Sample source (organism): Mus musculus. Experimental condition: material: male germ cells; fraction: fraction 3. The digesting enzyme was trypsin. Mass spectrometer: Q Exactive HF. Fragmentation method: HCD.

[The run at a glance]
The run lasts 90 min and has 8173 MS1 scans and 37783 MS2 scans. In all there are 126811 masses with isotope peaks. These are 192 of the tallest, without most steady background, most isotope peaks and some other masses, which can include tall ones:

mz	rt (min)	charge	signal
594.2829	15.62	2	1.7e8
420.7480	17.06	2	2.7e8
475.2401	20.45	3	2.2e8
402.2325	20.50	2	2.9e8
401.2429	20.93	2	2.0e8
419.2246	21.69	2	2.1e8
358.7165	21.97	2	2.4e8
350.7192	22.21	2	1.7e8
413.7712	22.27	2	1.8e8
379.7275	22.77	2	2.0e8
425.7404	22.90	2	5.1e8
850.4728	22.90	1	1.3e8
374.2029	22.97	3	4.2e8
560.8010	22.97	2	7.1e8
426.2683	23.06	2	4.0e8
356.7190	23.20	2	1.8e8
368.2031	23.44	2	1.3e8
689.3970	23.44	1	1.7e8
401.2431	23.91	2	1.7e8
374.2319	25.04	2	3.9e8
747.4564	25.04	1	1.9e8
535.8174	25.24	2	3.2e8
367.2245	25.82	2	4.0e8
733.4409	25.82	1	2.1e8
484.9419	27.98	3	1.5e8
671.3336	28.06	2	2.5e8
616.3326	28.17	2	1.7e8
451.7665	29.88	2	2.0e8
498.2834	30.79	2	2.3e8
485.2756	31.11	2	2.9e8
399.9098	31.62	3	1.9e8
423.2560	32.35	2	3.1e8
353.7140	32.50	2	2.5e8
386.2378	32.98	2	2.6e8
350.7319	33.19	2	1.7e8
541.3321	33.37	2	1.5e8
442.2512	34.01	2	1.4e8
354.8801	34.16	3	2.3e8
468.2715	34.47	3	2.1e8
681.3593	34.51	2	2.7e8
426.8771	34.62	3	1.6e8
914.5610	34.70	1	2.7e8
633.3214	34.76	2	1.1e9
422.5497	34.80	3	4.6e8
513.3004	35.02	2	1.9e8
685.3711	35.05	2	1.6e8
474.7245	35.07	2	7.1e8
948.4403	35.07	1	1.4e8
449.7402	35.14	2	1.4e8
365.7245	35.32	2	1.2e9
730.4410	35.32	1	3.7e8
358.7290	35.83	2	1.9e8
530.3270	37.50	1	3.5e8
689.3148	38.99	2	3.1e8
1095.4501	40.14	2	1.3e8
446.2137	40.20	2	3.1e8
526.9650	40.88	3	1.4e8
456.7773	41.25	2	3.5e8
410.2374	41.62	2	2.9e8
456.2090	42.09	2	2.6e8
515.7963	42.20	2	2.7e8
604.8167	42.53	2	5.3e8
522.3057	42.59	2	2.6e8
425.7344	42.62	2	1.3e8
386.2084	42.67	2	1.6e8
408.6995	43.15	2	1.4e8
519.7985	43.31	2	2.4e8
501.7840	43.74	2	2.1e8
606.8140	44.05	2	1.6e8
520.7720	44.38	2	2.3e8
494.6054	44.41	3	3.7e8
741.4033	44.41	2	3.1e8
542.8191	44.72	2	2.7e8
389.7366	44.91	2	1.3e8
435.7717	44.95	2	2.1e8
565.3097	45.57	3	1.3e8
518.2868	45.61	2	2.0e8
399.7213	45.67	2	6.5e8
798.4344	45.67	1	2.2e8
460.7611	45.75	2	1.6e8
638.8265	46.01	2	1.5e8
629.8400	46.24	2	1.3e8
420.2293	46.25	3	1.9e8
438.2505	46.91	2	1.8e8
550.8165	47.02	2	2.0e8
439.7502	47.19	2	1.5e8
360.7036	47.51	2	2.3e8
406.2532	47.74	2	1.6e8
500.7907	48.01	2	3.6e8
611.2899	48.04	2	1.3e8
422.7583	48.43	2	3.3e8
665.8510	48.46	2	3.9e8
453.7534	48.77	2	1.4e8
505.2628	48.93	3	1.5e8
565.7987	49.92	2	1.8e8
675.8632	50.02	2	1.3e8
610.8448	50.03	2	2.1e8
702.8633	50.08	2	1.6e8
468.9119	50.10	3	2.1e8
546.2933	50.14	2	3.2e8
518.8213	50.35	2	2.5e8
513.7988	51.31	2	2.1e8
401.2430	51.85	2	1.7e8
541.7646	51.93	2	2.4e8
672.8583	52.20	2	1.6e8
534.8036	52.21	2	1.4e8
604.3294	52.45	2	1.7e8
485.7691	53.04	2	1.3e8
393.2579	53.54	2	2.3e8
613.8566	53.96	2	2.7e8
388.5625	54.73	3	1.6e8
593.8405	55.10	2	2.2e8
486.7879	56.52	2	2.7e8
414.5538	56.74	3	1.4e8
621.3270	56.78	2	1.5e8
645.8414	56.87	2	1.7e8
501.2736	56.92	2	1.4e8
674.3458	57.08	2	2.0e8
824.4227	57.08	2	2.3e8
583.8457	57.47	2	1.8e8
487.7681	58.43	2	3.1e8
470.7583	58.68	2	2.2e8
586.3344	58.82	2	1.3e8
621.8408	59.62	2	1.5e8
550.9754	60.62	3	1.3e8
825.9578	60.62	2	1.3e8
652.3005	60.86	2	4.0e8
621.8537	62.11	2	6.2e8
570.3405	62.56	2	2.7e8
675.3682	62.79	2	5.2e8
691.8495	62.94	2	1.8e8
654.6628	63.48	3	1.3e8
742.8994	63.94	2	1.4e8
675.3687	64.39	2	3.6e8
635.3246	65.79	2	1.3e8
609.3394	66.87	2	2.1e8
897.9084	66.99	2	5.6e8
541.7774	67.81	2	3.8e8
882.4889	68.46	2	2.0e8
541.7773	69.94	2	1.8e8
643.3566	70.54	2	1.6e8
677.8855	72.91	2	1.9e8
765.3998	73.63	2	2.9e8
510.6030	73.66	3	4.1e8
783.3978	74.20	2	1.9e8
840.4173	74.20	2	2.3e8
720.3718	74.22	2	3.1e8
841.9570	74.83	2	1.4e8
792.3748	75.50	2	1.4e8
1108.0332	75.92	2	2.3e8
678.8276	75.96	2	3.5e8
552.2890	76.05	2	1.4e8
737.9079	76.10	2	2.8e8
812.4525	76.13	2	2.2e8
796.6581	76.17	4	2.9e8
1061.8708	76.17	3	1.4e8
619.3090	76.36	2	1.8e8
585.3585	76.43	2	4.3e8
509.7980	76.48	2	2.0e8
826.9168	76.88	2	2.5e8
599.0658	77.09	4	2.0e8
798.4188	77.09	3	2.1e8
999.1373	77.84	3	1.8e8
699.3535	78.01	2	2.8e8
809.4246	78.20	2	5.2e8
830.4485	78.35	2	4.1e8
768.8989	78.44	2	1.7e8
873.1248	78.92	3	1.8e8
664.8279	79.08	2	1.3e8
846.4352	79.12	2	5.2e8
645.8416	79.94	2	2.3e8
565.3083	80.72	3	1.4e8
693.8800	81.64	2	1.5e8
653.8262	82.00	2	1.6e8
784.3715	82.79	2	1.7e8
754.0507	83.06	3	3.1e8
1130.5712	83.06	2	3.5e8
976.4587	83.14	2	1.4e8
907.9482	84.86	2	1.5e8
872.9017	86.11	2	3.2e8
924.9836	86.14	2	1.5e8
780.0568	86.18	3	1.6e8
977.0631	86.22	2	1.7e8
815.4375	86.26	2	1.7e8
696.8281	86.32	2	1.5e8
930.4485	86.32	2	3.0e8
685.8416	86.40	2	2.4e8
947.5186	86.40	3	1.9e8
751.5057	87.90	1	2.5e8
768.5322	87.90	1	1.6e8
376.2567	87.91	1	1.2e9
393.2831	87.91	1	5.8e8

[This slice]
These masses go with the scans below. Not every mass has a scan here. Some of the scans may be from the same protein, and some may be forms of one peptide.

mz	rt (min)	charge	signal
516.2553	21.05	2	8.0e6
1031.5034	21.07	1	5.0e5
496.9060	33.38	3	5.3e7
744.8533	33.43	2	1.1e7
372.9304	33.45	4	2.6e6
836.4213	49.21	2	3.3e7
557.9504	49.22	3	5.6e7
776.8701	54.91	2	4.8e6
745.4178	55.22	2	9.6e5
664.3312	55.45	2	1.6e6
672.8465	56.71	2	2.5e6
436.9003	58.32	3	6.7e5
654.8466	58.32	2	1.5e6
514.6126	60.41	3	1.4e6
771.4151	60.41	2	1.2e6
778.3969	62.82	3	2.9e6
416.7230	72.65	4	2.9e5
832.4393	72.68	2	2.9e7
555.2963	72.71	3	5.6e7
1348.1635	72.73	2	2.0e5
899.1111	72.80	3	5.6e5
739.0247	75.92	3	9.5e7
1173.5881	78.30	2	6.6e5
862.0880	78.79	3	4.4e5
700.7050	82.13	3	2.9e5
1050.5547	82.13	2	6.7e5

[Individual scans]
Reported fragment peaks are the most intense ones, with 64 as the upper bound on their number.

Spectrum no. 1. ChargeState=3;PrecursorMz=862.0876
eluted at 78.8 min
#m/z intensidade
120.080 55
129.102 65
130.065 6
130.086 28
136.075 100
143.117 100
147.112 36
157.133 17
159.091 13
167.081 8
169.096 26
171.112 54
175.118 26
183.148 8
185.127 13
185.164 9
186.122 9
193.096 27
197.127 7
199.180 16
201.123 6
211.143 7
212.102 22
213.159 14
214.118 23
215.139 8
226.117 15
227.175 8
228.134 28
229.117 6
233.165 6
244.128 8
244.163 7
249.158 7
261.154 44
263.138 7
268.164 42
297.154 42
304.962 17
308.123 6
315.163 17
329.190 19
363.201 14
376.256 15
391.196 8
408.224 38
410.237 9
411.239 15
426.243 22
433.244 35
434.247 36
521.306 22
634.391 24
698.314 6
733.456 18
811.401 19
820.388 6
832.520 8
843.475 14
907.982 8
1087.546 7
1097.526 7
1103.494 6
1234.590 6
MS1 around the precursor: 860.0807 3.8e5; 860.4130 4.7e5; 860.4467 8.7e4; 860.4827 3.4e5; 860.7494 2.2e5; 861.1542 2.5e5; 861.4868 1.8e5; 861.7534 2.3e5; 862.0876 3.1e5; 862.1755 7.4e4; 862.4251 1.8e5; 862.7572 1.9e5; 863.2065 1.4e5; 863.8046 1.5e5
Call: AVGYSC[Carbamidomethyl]MPNNKDEDGLVVLIFNK isolated at M+1
How sure: near certain, 99%
Protein: Nuclear pore complex protein Nup54 (Nup54, Q8BTS4)
Assignments: 147.112 y1, 261.154 y2, 408.224 y3, 521.306 y4, 634.391 y5, 733.456 y6, 832.520 y7, 907.982 y16(2+), 171.112 b2, 228.134 b3, 391.196 b4, 129.102 y1-H2O, 130.086 y1-NH3, 244.128 y2-NH3, 143.117 a2, 363.201 a4, 185.164 internal LV-CO, 199.180 internal LI-CO, 212.102 internal PN, 213.159 internal LV, 227.175 internal LI, 308.123 internal GYS, 120.080 imm(F), 136.075 imm(Y)

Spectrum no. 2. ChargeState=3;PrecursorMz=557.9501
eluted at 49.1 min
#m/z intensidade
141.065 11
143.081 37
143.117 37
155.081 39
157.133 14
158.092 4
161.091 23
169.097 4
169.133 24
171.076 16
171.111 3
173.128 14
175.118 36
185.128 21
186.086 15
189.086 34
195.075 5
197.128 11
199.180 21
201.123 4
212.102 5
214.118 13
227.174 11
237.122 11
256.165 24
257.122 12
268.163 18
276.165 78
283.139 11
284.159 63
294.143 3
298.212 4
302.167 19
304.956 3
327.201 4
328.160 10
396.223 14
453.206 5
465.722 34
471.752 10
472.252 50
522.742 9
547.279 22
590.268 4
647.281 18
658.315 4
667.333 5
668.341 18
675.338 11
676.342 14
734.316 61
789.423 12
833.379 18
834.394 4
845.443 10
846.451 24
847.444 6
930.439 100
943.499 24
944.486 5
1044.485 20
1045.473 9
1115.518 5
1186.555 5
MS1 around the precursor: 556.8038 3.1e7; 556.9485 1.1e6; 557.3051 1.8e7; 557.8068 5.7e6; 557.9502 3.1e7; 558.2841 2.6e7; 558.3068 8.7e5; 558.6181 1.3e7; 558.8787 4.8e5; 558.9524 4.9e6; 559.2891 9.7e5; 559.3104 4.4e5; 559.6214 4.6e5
Call: TSILAAANPVSGHYDR
How sure: near certain, 99%
Protein: DNA replication licensing factor MCM6 (Mcm6, P97311)
Assignments: 175.118 y1, 453.206 y3, 590.268 y4, 647.281 y5, 734.316 y6, 833.379 y7, 930.439 y8, 465.722 y8(2+), 1044.485 y9, 522.742 y9(2+), 1115.518 y10, 1186.555 y11, 189.086 b2, 302.167 b3, 158.092 y1-NH3, 171.076 b2-H2O, 284.159 b3-H2O, 161.091 a2, 143.081 internal AA, 157.133 internal LA-CO, 169.133 internal PV-CO, 173.128 internal SI-CO, 185.128 internal LA, 186.086 internal AN, 197.128 internal PV, 199.180 internal IL-CO, 201.123 internal SI, 212.102 internal NP, 214.118 internal AAA, 227.174 internal IL, 256.165 internal LAA, 257.122 internal AAN, 283.139 internal ANP, 298.212 internal ILA, 327.201 internal LAAA, 328.160 internal AAAN
Likely also present: GIPGLQGVDTR, charge 2, m/z 556.80; its peaks: 171.111 b2, 268.163 b3, 276.165 y2, 547.279 y5, 675.338 y6, 845.443 y8

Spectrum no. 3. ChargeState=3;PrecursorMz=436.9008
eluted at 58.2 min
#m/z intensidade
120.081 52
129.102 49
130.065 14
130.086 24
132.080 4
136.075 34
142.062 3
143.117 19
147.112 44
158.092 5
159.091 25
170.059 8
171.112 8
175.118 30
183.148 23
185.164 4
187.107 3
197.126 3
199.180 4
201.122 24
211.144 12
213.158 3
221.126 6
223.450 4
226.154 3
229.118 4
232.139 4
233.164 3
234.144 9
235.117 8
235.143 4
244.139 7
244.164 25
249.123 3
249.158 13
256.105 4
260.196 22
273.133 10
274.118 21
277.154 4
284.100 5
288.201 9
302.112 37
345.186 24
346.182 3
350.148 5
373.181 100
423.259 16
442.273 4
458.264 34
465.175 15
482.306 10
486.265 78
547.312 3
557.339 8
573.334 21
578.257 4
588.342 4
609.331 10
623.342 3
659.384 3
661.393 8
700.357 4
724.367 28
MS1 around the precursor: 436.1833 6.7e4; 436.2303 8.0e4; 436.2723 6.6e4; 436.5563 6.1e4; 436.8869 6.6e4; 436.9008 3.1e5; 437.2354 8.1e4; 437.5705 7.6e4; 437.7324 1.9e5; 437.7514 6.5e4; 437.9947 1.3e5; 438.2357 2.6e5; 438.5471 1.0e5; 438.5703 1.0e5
Call: RSELVN[Deamidated]WYLK
How sure: near certain, 99%
Protein: DNA replication licensing factor MCM6 (Mcm6, P97311)
Assignments: 147.112 y1, 260.196 y2, 423.259 y3, 609.331 y4, 724.367 y5, 244.139 b2, 373.181 b3, 486.265 b4, 700.357 b6, 129.102 y1-H2O, 130.086 y1-NH3, 345.186 a3, 185.164 internal LV-CO, 213.158 internal LV, 249.158 internal YL-CO, 274.118 internal N[Deamidated]W-CO, 277.154 internal YL, 302.112 internal N[Deamidated]W, 350.148 internal WY, 465.175 internal N[Deamidated]WY, 578.257 internal N[Deamidated]WYL, 136.075 imm(Y), 159.091 imm(W)

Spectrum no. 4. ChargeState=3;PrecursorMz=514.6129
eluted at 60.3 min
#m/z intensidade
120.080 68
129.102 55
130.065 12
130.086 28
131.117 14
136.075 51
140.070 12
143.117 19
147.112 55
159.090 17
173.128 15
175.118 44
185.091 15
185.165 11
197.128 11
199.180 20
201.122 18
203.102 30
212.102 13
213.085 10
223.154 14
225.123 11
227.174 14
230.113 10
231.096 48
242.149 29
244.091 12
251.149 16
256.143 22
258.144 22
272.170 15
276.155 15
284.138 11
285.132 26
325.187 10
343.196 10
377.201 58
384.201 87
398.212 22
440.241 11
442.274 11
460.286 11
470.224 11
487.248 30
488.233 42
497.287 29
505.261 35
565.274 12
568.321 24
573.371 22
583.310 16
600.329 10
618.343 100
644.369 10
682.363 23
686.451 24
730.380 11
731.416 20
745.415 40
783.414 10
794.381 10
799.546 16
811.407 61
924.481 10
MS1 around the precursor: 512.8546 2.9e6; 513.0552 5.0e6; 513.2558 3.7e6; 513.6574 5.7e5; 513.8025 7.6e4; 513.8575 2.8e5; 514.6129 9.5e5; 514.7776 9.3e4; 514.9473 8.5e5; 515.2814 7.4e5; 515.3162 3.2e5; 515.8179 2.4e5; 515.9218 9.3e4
Call: VFHIANELLQTEK
How sure: near certain, 99%
Protein: FYVE, RhoGEF and PH domain-containing protein 1 (Fgd1, P52734)
Assignments: 147.112 y1, 276.155 y2, 377.201 y3, 505.261 y4, 618.343 y5, 384.201 b3, 497.287 b4, 568.321 b5, 682.363 b6, 811.407 b7, 924.481 b8, 129.102 y1-H2O, 130.086 y1-NH3, 258.144 y2-H2O, 487.248 y4-H2O, 488.233 y4-NH3, 600.329 y5-H2O, 794.381 b7-NH3, 783.414 a7, 199.180 internal LL-CO, 203.102 internal TE-CO, 212.102 internal QT-H2O, 213.085 internal TE-H2O, 223.154 internal HI-CO, 227.174 internal LL, 230.113 internal QT, 231.096 internal TE, 242.149 internal LQ, 244.091 internal NE, 251.149 internal HI, 285.132 internal FH, 325.187 internal LQT-H2O, 343.196 internal LQT, 120.080 imm(F)

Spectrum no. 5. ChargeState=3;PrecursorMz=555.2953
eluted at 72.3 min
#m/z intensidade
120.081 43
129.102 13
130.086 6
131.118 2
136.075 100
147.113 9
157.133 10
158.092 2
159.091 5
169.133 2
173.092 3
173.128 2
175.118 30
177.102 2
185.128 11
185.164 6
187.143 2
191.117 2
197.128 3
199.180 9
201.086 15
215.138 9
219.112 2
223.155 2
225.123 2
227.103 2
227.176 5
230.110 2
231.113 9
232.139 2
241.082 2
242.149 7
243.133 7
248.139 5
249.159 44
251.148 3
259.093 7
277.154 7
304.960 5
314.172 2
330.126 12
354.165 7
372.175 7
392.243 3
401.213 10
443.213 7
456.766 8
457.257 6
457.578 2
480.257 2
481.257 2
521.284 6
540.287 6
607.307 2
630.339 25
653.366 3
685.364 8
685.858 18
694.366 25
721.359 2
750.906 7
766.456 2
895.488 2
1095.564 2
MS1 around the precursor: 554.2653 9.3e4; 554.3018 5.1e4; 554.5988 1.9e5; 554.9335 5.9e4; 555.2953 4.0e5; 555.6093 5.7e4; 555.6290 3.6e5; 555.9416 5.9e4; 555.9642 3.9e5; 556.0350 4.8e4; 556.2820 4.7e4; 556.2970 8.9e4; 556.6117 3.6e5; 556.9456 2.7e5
Call: YLQFAEELIRPER
How sure: near certain, 99%
Protein: DNA replication licensing factor MCM6 (Mcm6, P97311)
Assignments: 175.118 y1, 401.213 y3, 392.243 y6(2+), 456.766 y7(2+), 521.284 y8(2+), 630.339 y10(2+), 694.366 y11(2+), 750.906 y12(2+), 277.154 b2, 158.092 y1-NH3, 540.287 y4-NH3, 653.366 y5-NH3, 766.456 y6-NH3, 895.488 y7-NH3, 685.364 y11-H2O(2+), 685.858 y11-NH3(2+), 249.159 a2, 173.092 internal AE-CO, 191.117 internal FA-CO, 199.180 internal LI-CO, 201.086 internal AE, 215.138 internal EL-CO, 219.112 internal FA, 225.123 internal EL-H2O, 227.103 internal PE, 227.176 internal LI, 241.082 internal EE-H2O, 242.149 internal LQ, 243.133 internal EL, 259.093 internal EE, 330.126 internal AEE, 354.165 internal EEL-H2O, 372.175 internal EEL, 443.213 internal AEEL, 120.081 imm(F), 136.075 imm(Y)

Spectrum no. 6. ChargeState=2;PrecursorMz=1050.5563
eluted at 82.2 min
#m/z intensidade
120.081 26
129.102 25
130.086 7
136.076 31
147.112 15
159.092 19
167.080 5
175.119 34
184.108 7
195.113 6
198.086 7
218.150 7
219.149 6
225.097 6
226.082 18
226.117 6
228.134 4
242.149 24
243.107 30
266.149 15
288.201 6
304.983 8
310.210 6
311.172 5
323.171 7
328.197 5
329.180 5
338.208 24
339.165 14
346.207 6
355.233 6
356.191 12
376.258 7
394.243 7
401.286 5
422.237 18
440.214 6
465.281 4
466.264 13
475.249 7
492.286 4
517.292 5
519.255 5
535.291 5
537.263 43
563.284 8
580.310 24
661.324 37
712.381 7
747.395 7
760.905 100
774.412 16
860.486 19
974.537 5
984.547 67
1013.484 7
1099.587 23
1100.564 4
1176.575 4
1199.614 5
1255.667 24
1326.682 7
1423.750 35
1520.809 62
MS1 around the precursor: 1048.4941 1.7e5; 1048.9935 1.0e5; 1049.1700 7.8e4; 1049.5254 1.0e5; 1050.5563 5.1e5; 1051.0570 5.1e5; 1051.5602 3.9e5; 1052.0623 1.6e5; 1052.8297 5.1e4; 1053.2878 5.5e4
Call: [Gln->pyro-Glu]-QLLQNPPAGVDPIIWEQAK
How sure: near certain, 99%
Protein: Nuclear pore complex protein Nup54 (Nup54, Q8BTS4)
Assignments: 147.112 y1, 218.150 y2, 346.207 y3, 475.249 y4, 661.324 y5, 984.547 y8, 1099.587 y9, 1255.667 y11, 1423.750 y13, 712.381 y13(2+), 1520.809 y14, 760.905 y14(2+), 338.208 b3, 466.264 b4, 580.310 b5, 774.412 b7, 129.102 y1-H2O, 130.086 y1-NH3, 328.197 y3-H2O, 329.180 y3-NH3, 563.284 b5-NH3, 310.210 a3, 195.113 internal PP, 226.117 internal PAG, 228.134 internal AGV, 242.149 internal LQ, 243.107 internal QN, 266.149 internal PPA, 323.171 internal PPAG, 355.233 internal LLQ, 356.191 internal LQN, 422.237 internal PPAGV, 440.214 internal PAGVD, 537.263 internal PPAGVD, 159.092 imm(W)

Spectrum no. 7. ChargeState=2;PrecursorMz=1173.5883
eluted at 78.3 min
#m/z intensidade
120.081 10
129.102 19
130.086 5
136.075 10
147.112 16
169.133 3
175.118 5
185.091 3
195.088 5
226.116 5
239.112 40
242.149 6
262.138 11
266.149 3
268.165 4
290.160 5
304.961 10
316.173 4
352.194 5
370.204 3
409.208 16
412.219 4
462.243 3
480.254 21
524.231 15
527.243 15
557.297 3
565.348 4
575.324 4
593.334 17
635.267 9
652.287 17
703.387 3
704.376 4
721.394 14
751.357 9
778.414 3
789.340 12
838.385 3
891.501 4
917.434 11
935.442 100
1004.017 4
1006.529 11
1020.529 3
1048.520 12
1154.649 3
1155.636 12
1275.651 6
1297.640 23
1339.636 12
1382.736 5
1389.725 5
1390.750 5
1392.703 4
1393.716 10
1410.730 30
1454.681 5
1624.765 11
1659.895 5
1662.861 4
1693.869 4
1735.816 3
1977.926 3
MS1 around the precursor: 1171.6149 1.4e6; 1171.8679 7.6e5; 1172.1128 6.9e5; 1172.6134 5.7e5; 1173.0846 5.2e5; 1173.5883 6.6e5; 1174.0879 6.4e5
Call: HTLQLQGLDSGFIPSVQDFDK isolated at M+1
How sure: near certain, 99%
Protein: Oxysterol-binding protein-related protein 9 (Osbpl9, A2A8Z1)
Assignments: 147.112 y1, 262.138 y2, 409.208 y3, 524.231 y4, 652.287 y5, 751.357 y6, 838.385 y7, 935.442 y8, 1048.520 y9, 1339.636 y12, 1454.681 y13, 1624.765 y15, 239.112 b2, 352.194 b3, 480.254 b4, 593.334 b5, 721.394 b6, 778.414 b7, 891.501 b8, 1006.529 b9, 1297.640 b12, 1410.730 b13, 1693.869 b16, 129.102 y1-H2O, 130.086 y1-NH3, 635.267 y5-NH3, 917.434 y8-H2O, 1735.816 y16-NH3, 462.243 b4-H2O, 575.324 b5-H2O, 703.387 b6-H2O, 704.376 b6-NH3, 1392.703 b13-H2O, 1393.716 b13-NH3, 1382.736 a13, 185.091 internal PS, 242.149 internal LQ, 370.204 internal QLQ, 412.219 internal PSVQ, 527.243 internal PSVQD, 120.081 imm(F)

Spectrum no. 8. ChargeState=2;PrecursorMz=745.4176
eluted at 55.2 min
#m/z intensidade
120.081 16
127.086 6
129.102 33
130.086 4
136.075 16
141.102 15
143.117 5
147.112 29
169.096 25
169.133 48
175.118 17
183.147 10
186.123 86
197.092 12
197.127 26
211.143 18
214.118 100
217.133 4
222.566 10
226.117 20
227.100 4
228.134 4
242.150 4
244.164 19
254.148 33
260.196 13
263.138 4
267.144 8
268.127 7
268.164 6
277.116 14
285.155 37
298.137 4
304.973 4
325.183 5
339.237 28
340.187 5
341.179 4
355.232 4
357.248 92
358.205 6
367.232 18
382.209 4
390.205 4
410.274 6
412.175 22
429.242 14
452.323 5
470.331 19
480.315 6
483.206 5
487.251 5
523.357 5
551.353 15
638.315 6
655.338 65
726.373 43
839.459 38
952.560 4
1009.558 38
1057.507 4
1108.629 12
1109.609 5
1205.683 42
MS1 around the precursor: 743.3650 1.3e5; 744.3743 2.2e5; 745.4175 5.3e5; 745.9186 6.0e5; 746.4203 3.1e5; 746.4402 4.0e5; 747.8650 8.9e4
Call: NVAPVGILAPEANPK
How sure: near certain, 99%
Protein: Transcription factor 20 (Tcf20, Q9EPQ8)
Assignments: 147.112 y1, 244.164 y2, 358.205 y3, 429.242 y4, 655.338 y6, 726.373 y7, 839.459 y8, 1009.558 y10, 1108.629 y11, 1205.683 y12, 214.118 b2, 285.155 b3, 382.209 b4, 129.102 y1-H2O, 130.086 y1-NH3, 341.179 y3-NH3, 638.315 y6-NH3, 197.092 b2-NH3, 267.144 b3-H2O, 268.127 b3-NH3, 186.123 a2, 141.102 internal AP-CO, 169.096 internal AP, 169.133 internal PV-CO, 197.127 internal PV, 227.100 internal PE, 254.148 internal PVG, 268.164 internal VAP, 298.137 internal APE, 325.183 internal APVG, 355.232 internal GILA, 367.232 internal VAPV, 480.315 internal PVGIL, 551.353 internal PVGILA

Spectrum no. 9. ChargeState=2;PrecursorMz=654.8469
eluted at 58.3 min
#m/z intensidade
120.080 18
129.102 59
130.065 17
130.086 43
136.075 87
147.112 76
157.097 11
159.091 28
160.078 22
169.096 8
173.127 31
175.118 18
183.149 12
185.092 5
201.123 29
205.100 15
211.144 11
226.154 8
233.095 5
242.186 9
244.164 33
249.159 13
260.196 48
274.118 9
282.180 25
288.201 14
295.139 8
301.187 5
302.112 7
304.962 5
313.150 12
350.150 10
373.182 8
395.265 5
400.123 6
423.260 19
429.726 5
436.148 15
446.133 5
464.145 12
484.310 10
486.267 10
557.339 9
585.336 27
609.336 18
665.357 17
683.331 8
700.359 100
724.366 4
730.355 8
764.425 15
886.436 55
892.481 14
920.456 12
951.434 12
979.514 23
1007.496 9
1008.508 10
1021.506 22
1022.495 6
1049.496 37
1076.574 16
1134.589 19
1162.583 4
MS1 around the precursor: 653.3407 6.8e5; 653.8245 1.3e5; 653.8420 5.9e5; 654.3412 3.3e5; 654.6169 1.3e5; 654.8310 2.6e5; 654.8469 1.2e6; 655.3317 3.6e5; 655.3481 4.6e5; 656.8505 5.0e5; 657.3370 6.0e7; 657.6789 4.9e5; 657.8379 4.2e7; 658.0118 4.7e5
Same neutral mass as scan 3, at another charge and at about the same time. Recurring here: that scan's b3, b4, b6, y1, y2, y3, y4 and y5.
Call: RSELVN[Deamidated]WYLK
How sure: near certain, 99%
Protein: DNA replication licensing factor MCM6 (Mcm6, P97311)
Assignments: 147.112 y1, 260.196 y2, 423.260 y3, 609.336 y4, 724.366 y5, 373.182 b3, 486.267 b4, 585.336 b5, 700.359 b6, 886.436 b7, 1049.496 b8, 1162.583 b9, 129.102 y1-H2O, 130.086 y1-NH3, 242.186 y2-H2O, 1134.589 y9-H2O, 683.331 b6-NH3, 557.339 a5, 1021.506 a8, 274.118 internal N[Deamidated]W-CO, 302.112 internal N[Deamidated]W, 350.150 internal WY, 136.075 imm(Y), 159.091 imm(W)

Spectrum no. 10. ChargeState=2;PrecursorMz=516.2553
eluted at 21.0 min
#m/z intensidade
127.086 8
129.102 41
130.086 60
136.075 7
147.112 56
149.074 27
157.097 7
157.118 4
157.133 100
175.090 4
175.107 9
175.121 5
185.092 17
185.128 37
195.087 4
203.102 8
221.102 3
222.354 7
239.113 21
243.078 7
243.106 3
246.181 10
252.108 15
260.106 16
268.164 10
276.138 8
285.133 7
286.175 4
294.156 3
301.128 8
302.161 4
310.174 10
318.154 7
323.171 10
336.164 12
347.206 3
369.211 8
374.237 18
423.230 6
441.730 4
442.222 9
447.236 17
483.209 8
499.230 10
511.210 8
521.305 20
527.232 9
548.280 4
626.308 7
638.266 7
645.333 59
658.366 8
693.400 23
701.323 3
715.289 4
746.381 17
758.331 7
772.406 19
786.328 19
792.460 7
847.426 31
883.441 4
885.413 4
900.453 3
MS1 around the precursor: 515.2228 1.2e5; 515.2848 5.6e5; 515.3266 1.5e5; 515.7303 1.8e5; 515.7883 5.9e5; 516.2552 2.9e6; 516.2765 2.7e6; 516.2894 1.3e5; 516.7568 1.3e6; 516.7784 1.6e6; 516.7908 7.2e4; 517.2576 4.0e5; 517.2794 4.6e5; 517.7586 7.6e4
Call: MQNHFGAVK
How sure: near certain, 99%
Protein: Nuclear pore complex protein Nup54 (Nup54, Q8BTS4)
Assignments: 147.112 y1, 246.181 y2, 374.237 y4, 521.305 y5, 658.366 y6, 772.406 y7, 900.453 y8, 260.106 b2, 511.210 b4, 715.289 b6, 786.328 b7, 885.413 b8, 129.102 y1-H2O, 130.086 y1-NH3, 883.441 y8-NH3, 442.222 y8-NH3(2+), 243.078 b2-NH3, 483.209 a4, 758.331 a7, 527.232 internal QNHF

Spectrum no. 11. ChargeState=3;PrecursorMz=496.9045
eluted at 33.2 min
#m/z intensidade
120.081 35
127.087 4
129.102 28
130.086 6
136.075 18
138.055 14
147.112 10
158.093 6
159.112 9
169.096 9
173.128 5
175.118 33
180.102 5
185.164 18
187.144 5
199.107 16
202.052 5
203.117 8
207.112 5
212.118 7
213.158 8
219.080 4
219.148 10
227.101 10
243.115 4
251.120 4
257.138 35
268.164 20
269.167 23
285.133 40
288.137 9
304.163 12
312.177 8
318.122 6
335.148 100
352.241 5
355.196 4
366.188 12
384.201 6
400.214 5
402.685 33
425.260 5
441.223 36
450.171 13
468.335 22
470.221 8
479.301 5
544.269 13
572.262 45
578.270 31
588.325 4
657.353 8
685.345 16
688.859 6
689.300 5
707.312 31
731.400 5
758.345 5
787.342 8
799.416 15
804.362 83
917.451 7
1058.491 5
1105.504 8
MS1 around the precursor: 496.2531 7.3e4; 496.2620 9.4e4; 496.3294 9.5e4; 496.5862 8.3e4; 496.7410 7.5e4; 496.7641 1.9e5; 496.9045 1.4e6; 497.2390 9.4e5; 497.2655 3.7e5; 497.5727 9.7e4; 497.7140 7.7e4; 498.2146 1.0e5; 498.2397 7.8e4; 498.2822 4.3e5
Call: HFVGMLPEKDC[Carbamidomethyl]R
How sure: near certain, 99%
Protein: Destrin (Dstn, Q9R0P5)
Assignments: 175.118 y1, 335.148 y2, 450.171 y3, 578.270 y4, 707.312 y5, 804.362 y6, 402.685 y6(2+), 917.451 y7, 1105.504 y9, 285.133 b2, 384.201 b3, 441.223 b4, 572.262 b5, 685.345 b6, 158.093 y1-NH3, 318.122 y2-NH3, 689.300 y5-H2O, 787.342 y6-NH3, 366.188 b3-H2O, 257.138 a2, 544.269 a5, 657.353 a6, 199.107 internal PE-CO, 227.101 internal PE, 288.137 internal VGM, 304.163 internal FVG, 355.196 internal PEK, 470.221 internal PEKD, 120.081 imm(F)

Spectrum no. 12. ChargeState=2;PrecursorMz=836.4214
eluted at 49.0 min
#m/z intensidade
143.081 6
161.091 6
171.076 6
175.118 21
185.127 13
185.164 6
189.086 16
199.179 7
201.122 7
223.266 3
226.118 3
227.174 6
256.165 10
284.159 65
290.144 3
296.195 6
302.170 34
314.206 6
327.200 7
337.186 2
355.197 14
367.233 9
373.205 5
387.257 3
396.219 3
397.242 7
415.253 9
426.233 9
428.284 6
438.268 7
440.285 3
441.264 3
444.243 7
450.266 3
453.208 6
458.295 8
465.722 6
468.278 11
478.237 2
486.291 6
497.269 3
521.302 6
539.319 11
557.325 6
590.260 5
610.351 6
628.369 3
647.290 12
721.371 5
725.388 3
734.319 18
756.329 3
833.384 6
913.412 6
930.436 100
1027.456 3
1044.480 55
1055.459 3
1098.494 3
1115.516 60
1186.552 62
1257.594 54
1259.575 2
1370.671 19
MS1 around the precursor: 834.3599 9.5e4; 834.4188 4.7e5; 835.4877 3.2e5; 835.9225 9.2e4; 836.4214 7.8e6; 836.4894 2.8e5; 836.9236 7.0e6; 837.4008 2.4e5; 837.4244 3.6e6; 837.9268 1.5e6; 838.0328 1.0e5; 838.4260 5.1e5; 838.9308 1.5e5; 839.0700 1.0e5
Same neutral mass as scan 2, in a different charge state and at about the same time. Shared peaks include that scan's y5, y6, y7, y8, y8(2+), y9, y10 and y11.
Call: TSILAAANPVSGHYDR
How sure: near certain, 99%
Protein: DNA replication licensing factor MCM6 (Mcm6, P97311)
Assignments: 175.118 y1, 290.144 y2, 453.208 y3, 590.260 y4, 647.290 y5, 734.319 y6, 833.384 y7, 930.436 y8, 465.722 y8(2+), 1044.480 y9, 1115.516 y10, 1186.552 y11, 1257.594 y12, 1370.671 y13, 189.086 b2, 302.170 b3, 415.253 b4, 486.291 b5, 557.325 b6, 628.369 b7, 913.412 y8-NH3, 1027.456 y9-NH3, 1098.494 y10-NH3, 171.076 b2-H2O, 284.159 b3-H2O, 397.242 b4-H2O, 468.278 b5-H2O, 539.319 b6-H2O, 610.351 b7-H2O, 161.091 a2, 387.257 a4, 458.295 a5, 143.081 internal AA, 185.127 internal LA, 199.179 internal IL-CO, 201.122 internal SI, 227.174 internal IL, 256.165 internal LAA, 296.195 internal SIL-H2O, 314.206 internal SIL, 327.200 internal LAAA, 478.237 internal PVSGH

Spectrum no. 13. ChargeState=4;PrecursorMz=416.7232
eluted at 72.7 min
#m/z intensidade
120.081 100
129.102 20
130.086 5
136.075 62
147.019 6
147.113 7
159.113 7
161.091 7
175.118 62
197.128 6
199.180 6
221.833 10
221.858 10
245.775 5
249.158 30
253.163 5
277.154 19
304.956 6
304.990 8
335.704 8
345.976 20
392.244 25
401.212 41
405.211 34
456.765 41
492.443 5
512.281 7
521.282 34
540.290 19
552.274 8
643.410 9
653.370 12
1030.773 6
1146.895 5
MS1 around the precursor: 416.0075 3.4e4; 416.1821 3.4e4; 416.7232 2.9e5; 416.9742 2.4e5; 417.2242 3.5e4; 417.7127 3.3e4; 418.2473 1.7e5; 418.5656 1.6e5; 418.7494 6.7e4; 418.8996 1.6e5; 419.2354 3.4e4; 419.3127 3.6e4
The same neutral mass as scan 5, at another charge and at about the same time. Shared peaks include scan 5's b2, y1, y3, y6(2+), y7(2+) and y8(2+).
Call: YLQFAEELIRPER
How sure: near certain, 99%
Protein: DNA replication licensing factor MCM6 (Mcm6, P97311)
Assignments: 175.118 y1, 401.212 y3, 335.704 y5(2+), 392.244 y6(2+), 456.765 y7(2+), 521.282 y8(2+), 277.154 b2, 405.211 b3, 552.274 b4, 540.290 y4-NH3, 653.370 y5-NH3, 512.281 y8-H2O(2+), 249.158 a2, 120.081 imm(F), 136.075 imm(Y)

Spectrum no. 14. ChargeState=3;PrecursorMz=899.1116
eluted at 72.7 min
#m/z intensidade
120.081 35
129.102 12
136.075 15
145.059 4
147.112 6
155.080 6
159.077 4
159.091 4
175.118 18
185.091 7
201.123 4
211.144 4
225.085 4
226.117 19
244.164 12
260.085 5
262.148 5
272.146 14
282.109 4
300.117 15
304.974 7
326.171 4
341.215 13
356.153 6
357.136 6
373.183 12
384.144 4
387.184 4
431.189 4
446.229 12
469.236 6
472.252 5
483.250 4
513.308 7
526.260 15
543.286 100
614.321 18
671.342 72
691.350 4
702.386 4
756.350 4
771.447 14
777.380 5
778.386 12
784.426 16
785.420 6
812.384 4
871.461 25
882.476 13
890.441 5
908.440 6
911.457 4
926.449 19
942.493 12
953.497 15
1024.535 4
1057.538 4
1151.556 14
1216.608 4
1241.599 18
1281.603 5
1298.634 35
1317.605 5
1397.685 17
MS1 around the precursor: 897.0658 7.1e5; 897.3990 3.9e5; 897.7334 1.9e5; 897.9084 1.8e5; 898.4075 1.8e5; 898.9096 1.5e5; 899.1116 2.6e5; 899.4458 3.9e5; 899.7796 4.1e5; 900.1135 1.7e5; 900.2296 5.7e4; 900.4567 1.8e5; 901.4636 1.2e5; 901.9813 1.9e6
Call: GSGTALGGPLDPQFVGPSDASLGAPPSSR
How sure: near certain, 99%
Protein: FYVE, RhoGEF and PH domain-containing protein 1 (Fgd1, P52734)
Assignments: 175.118 y1, 262.148 y2, 446.229 y4, 543.286 y5, 272.146 y5(2+), 614.321 y6, 671.342 y7, 784.426 y8, 871.461 y9, 942.493 y10, 1057.538 y11, 1241.599 y13, 145.059 b2, 926.449 b11, 1151.556 b13, 1298.634 b14, 1397.685 b15, 356.153 b5-H2O, 469.236 b6-H2O, 526.260 b7-H2O, 908.440 b11-H2O, 1281.603 b14-NH3, 155.080 internal GP, 159.077 internal GT, 185.091 internal PS, 201.123 internal SL, 211.144 internal PL, 226.117 internal PQ, 282.109 internal PSD-H2O, 300.117 internal PSD, 326.171 internal PLD, 357.136 internal GPSD, 373.183 internal PQF, 387.184 internal DASL, 472.252 internal PQFV, 120.081 imm(F)

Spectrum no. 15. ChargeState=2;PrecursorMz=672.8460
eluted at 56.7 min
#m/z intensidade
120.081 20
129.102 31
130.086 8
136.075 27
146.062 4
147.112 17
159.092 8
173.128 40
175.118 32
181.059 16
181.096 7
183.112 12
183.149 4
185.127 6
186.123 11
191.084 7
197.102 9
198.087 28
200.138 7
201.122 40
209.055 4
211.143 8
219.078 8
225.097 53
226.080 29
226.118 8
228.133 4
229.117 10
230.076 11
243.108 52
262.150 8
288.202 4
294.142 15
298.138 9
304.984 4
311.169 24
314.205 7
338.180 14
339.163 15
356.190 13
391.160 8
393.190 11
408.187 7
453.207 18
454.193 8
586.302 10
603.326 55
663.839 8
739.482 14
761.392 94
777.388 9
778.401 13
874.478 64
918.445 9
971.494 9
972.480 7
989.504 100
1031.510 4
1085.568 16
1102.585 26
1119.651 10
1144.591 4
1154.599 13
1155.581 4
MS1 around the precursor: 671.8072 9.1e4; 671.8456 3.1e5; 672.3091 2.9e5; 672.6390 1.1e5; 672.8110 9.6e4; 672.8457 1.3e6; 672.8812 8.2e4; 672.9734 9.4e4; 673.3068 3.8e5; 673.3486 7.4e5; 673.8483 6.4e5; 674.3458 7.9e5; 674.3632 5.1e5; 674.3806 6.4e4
Call: QNIN[Deamidated]LSAPIMSR
How sure: near certain, 99%
Protein: DNA replication licensing factor MCM6 (Mcm6, P97311)
Assignments: 175.118 y1, 262.150 y2, 393.190 y3, 603.326 y5, 761.392 y7, 874.478 y8, 989.504 y9, 1102.585 y10, 243.108 b2, 356.190 b3, 586.302 y5-NH3, 971.494 y9-H2O, 972.480 y9-NH3, 1085.568 y10-NH3, 225.097 b2-H2O, 226.080 b2-NH3, 338.180 b3-H2O, 339.163 b3-NH3, 453.207 b4-H2O, 454.193 b4-NH3, 663.839 prec-H2O(2+), 173.128 internal LS-CO, 183.112 internal LS-H2O, 183.149 internal PI-CO, 191.084 internal MS-CO, 200.138 internal NI-CO, 201.122 internal LS, 211.143 internal PI, 219.078 internal MS, 228.133 internal NI, 229.117 internal IN[Deamidated]

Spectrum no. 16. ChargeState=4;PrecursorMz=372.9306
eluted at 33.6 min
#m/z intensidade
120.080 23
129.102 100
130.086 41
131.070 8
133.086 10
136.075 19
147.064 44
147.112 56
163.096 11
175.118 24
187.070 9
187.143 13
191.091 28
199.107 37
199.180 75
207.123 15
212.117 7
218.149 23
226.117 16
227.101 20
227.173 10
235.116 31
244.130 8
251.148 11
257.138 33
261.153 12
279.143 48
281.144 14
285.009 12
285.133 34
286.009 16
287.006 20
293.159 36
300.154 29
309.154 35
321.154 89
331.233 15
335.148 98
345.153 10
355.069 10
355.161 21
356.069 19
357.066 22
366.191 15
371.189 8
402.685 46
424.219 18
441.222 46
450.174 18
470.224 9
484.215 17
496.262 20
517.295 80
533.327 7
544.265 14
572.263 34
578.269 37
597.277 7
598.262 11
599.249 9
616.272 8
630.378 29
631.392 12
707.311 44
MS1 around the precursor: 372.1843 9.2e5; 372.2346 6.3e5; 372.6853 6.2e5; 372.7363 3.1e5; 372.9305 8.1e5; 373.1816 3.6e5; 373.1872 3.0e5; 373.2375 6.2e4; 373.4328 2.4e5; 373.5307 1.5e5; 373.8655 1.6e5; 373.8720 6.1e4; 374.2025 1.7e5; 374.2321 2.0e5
Same neutral mass as scan 11, at another charge and at about the same time. The peaks in common include that scan's b4, b5, y1, y2, y3, y4, y5 and y6(2+).
Call: HFVGMLPEKDC[Carbamidomethyl]R
How sure: near certain, 99%
Protein: Destrin (Dstn, Q9R0P5)
Assignments: 175.118 y1, 335.148 y2, 450.174 y3, 578.269 y4, 707.311 y5, 402.685 y6(2+), 285.133 b2, 441.222 b4, 572.263 b5, 345.153 y5-H2O(2+), 366.191 b3-H2O, 257.138 a2, 544.265 a5, 470.224 internal PEKD, 120.080 imm(F)

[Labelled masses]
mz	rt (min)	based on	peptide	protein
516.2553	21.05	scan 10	MQNHFGAVK	Nup54
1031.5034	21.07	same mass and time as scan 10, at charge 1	MQNHFGAVK	Nup54
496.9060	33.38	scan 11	HFVGMLPEKDC[Carbamidomethyl]R	Dstn
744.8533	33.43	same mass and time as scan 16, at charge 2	HFVGMLPEKDC[Carbamidomethyl]R	Dstn
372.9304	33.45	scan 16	HFVGMLPEKDC[Carbamidomethyl]R	Dstn
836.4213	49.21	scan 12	TSILAAANPVSGHYDR	Mcm6
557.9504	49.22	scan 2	TSILAAANPVSGHYDR	Mcm6
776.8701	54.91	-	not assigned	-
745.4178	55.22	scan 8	NVAPVGILAPEANPK	Tcf20
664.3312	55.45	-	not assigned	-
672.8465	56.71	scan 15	QNIN[Deamidated]LSAPIMSR	Mcm6
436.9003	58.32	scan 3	RSELVN[Deamidated]WYLK	Mcm6
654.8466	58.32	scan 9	RSELVN[Deamidated]WYLK	Mcm6
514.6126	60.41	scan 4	VFHIANELLQTEK	Fgd1
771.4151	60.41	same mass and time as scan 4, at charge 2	VFHIANELLQTEK	Fgd1
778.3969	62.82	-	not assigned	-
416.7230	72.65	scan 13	YLQFAEELIRPER	Mcm6
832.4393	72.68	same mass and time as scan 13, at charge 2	YLQFAEELIRPER	Mcm6
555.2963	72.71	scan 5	YLQFAEELIRPER	Mcm6
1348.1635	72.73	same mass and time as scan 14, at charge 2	GSGTALGGPLDPQFVGPSDASLGAPPSSR	Fgd1
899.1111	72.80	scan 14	GSGTALGGPLDPQFVGPSDASLGAPPSSR	Fgd1
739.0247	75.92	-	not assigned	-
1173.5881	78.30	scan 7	HTLQLQGLDSGFIPSVQDFDK isolated at M+1	Osbpl9
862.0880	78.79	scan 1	AVGYSC[Carbamidomethyl]MPNNKDEDGLVVLIFNK isolated at M+1	Nup54
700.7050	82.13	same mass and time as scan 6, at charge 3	[Gln->pyro-Glu]-QLLQNPPAGVDPIIWEQAK	Nup54
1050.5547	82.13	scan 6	[Gln->pyro-Glu]-QLLQNPPAGVDPIIWEQAK	Nup54

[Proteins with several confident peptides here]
- Scans 1, 6 and 10: 3 peptides of Nuclear pore complex protein Nup54 (Nup54, Q8BTS4). These scans cover residues 178-200, 298-316 and 443-451 of its 510 residues.
- Scans 2, 3, 5, 9, 12, 13 and 15: 4 peptides of DNA replication licensing factor MCM6 (Mcm6, P97311). These scans cover residues 46-58, 497-512, 518-529 and 745-754 of its 821 residues.
- Scans 4 and 14: 2 peptides of FYVE, RhoGEF and PH domain-containing protein 1 (Fgd1, P52734). These scans cover residues 47-75 and 373-385 of its 960 residues.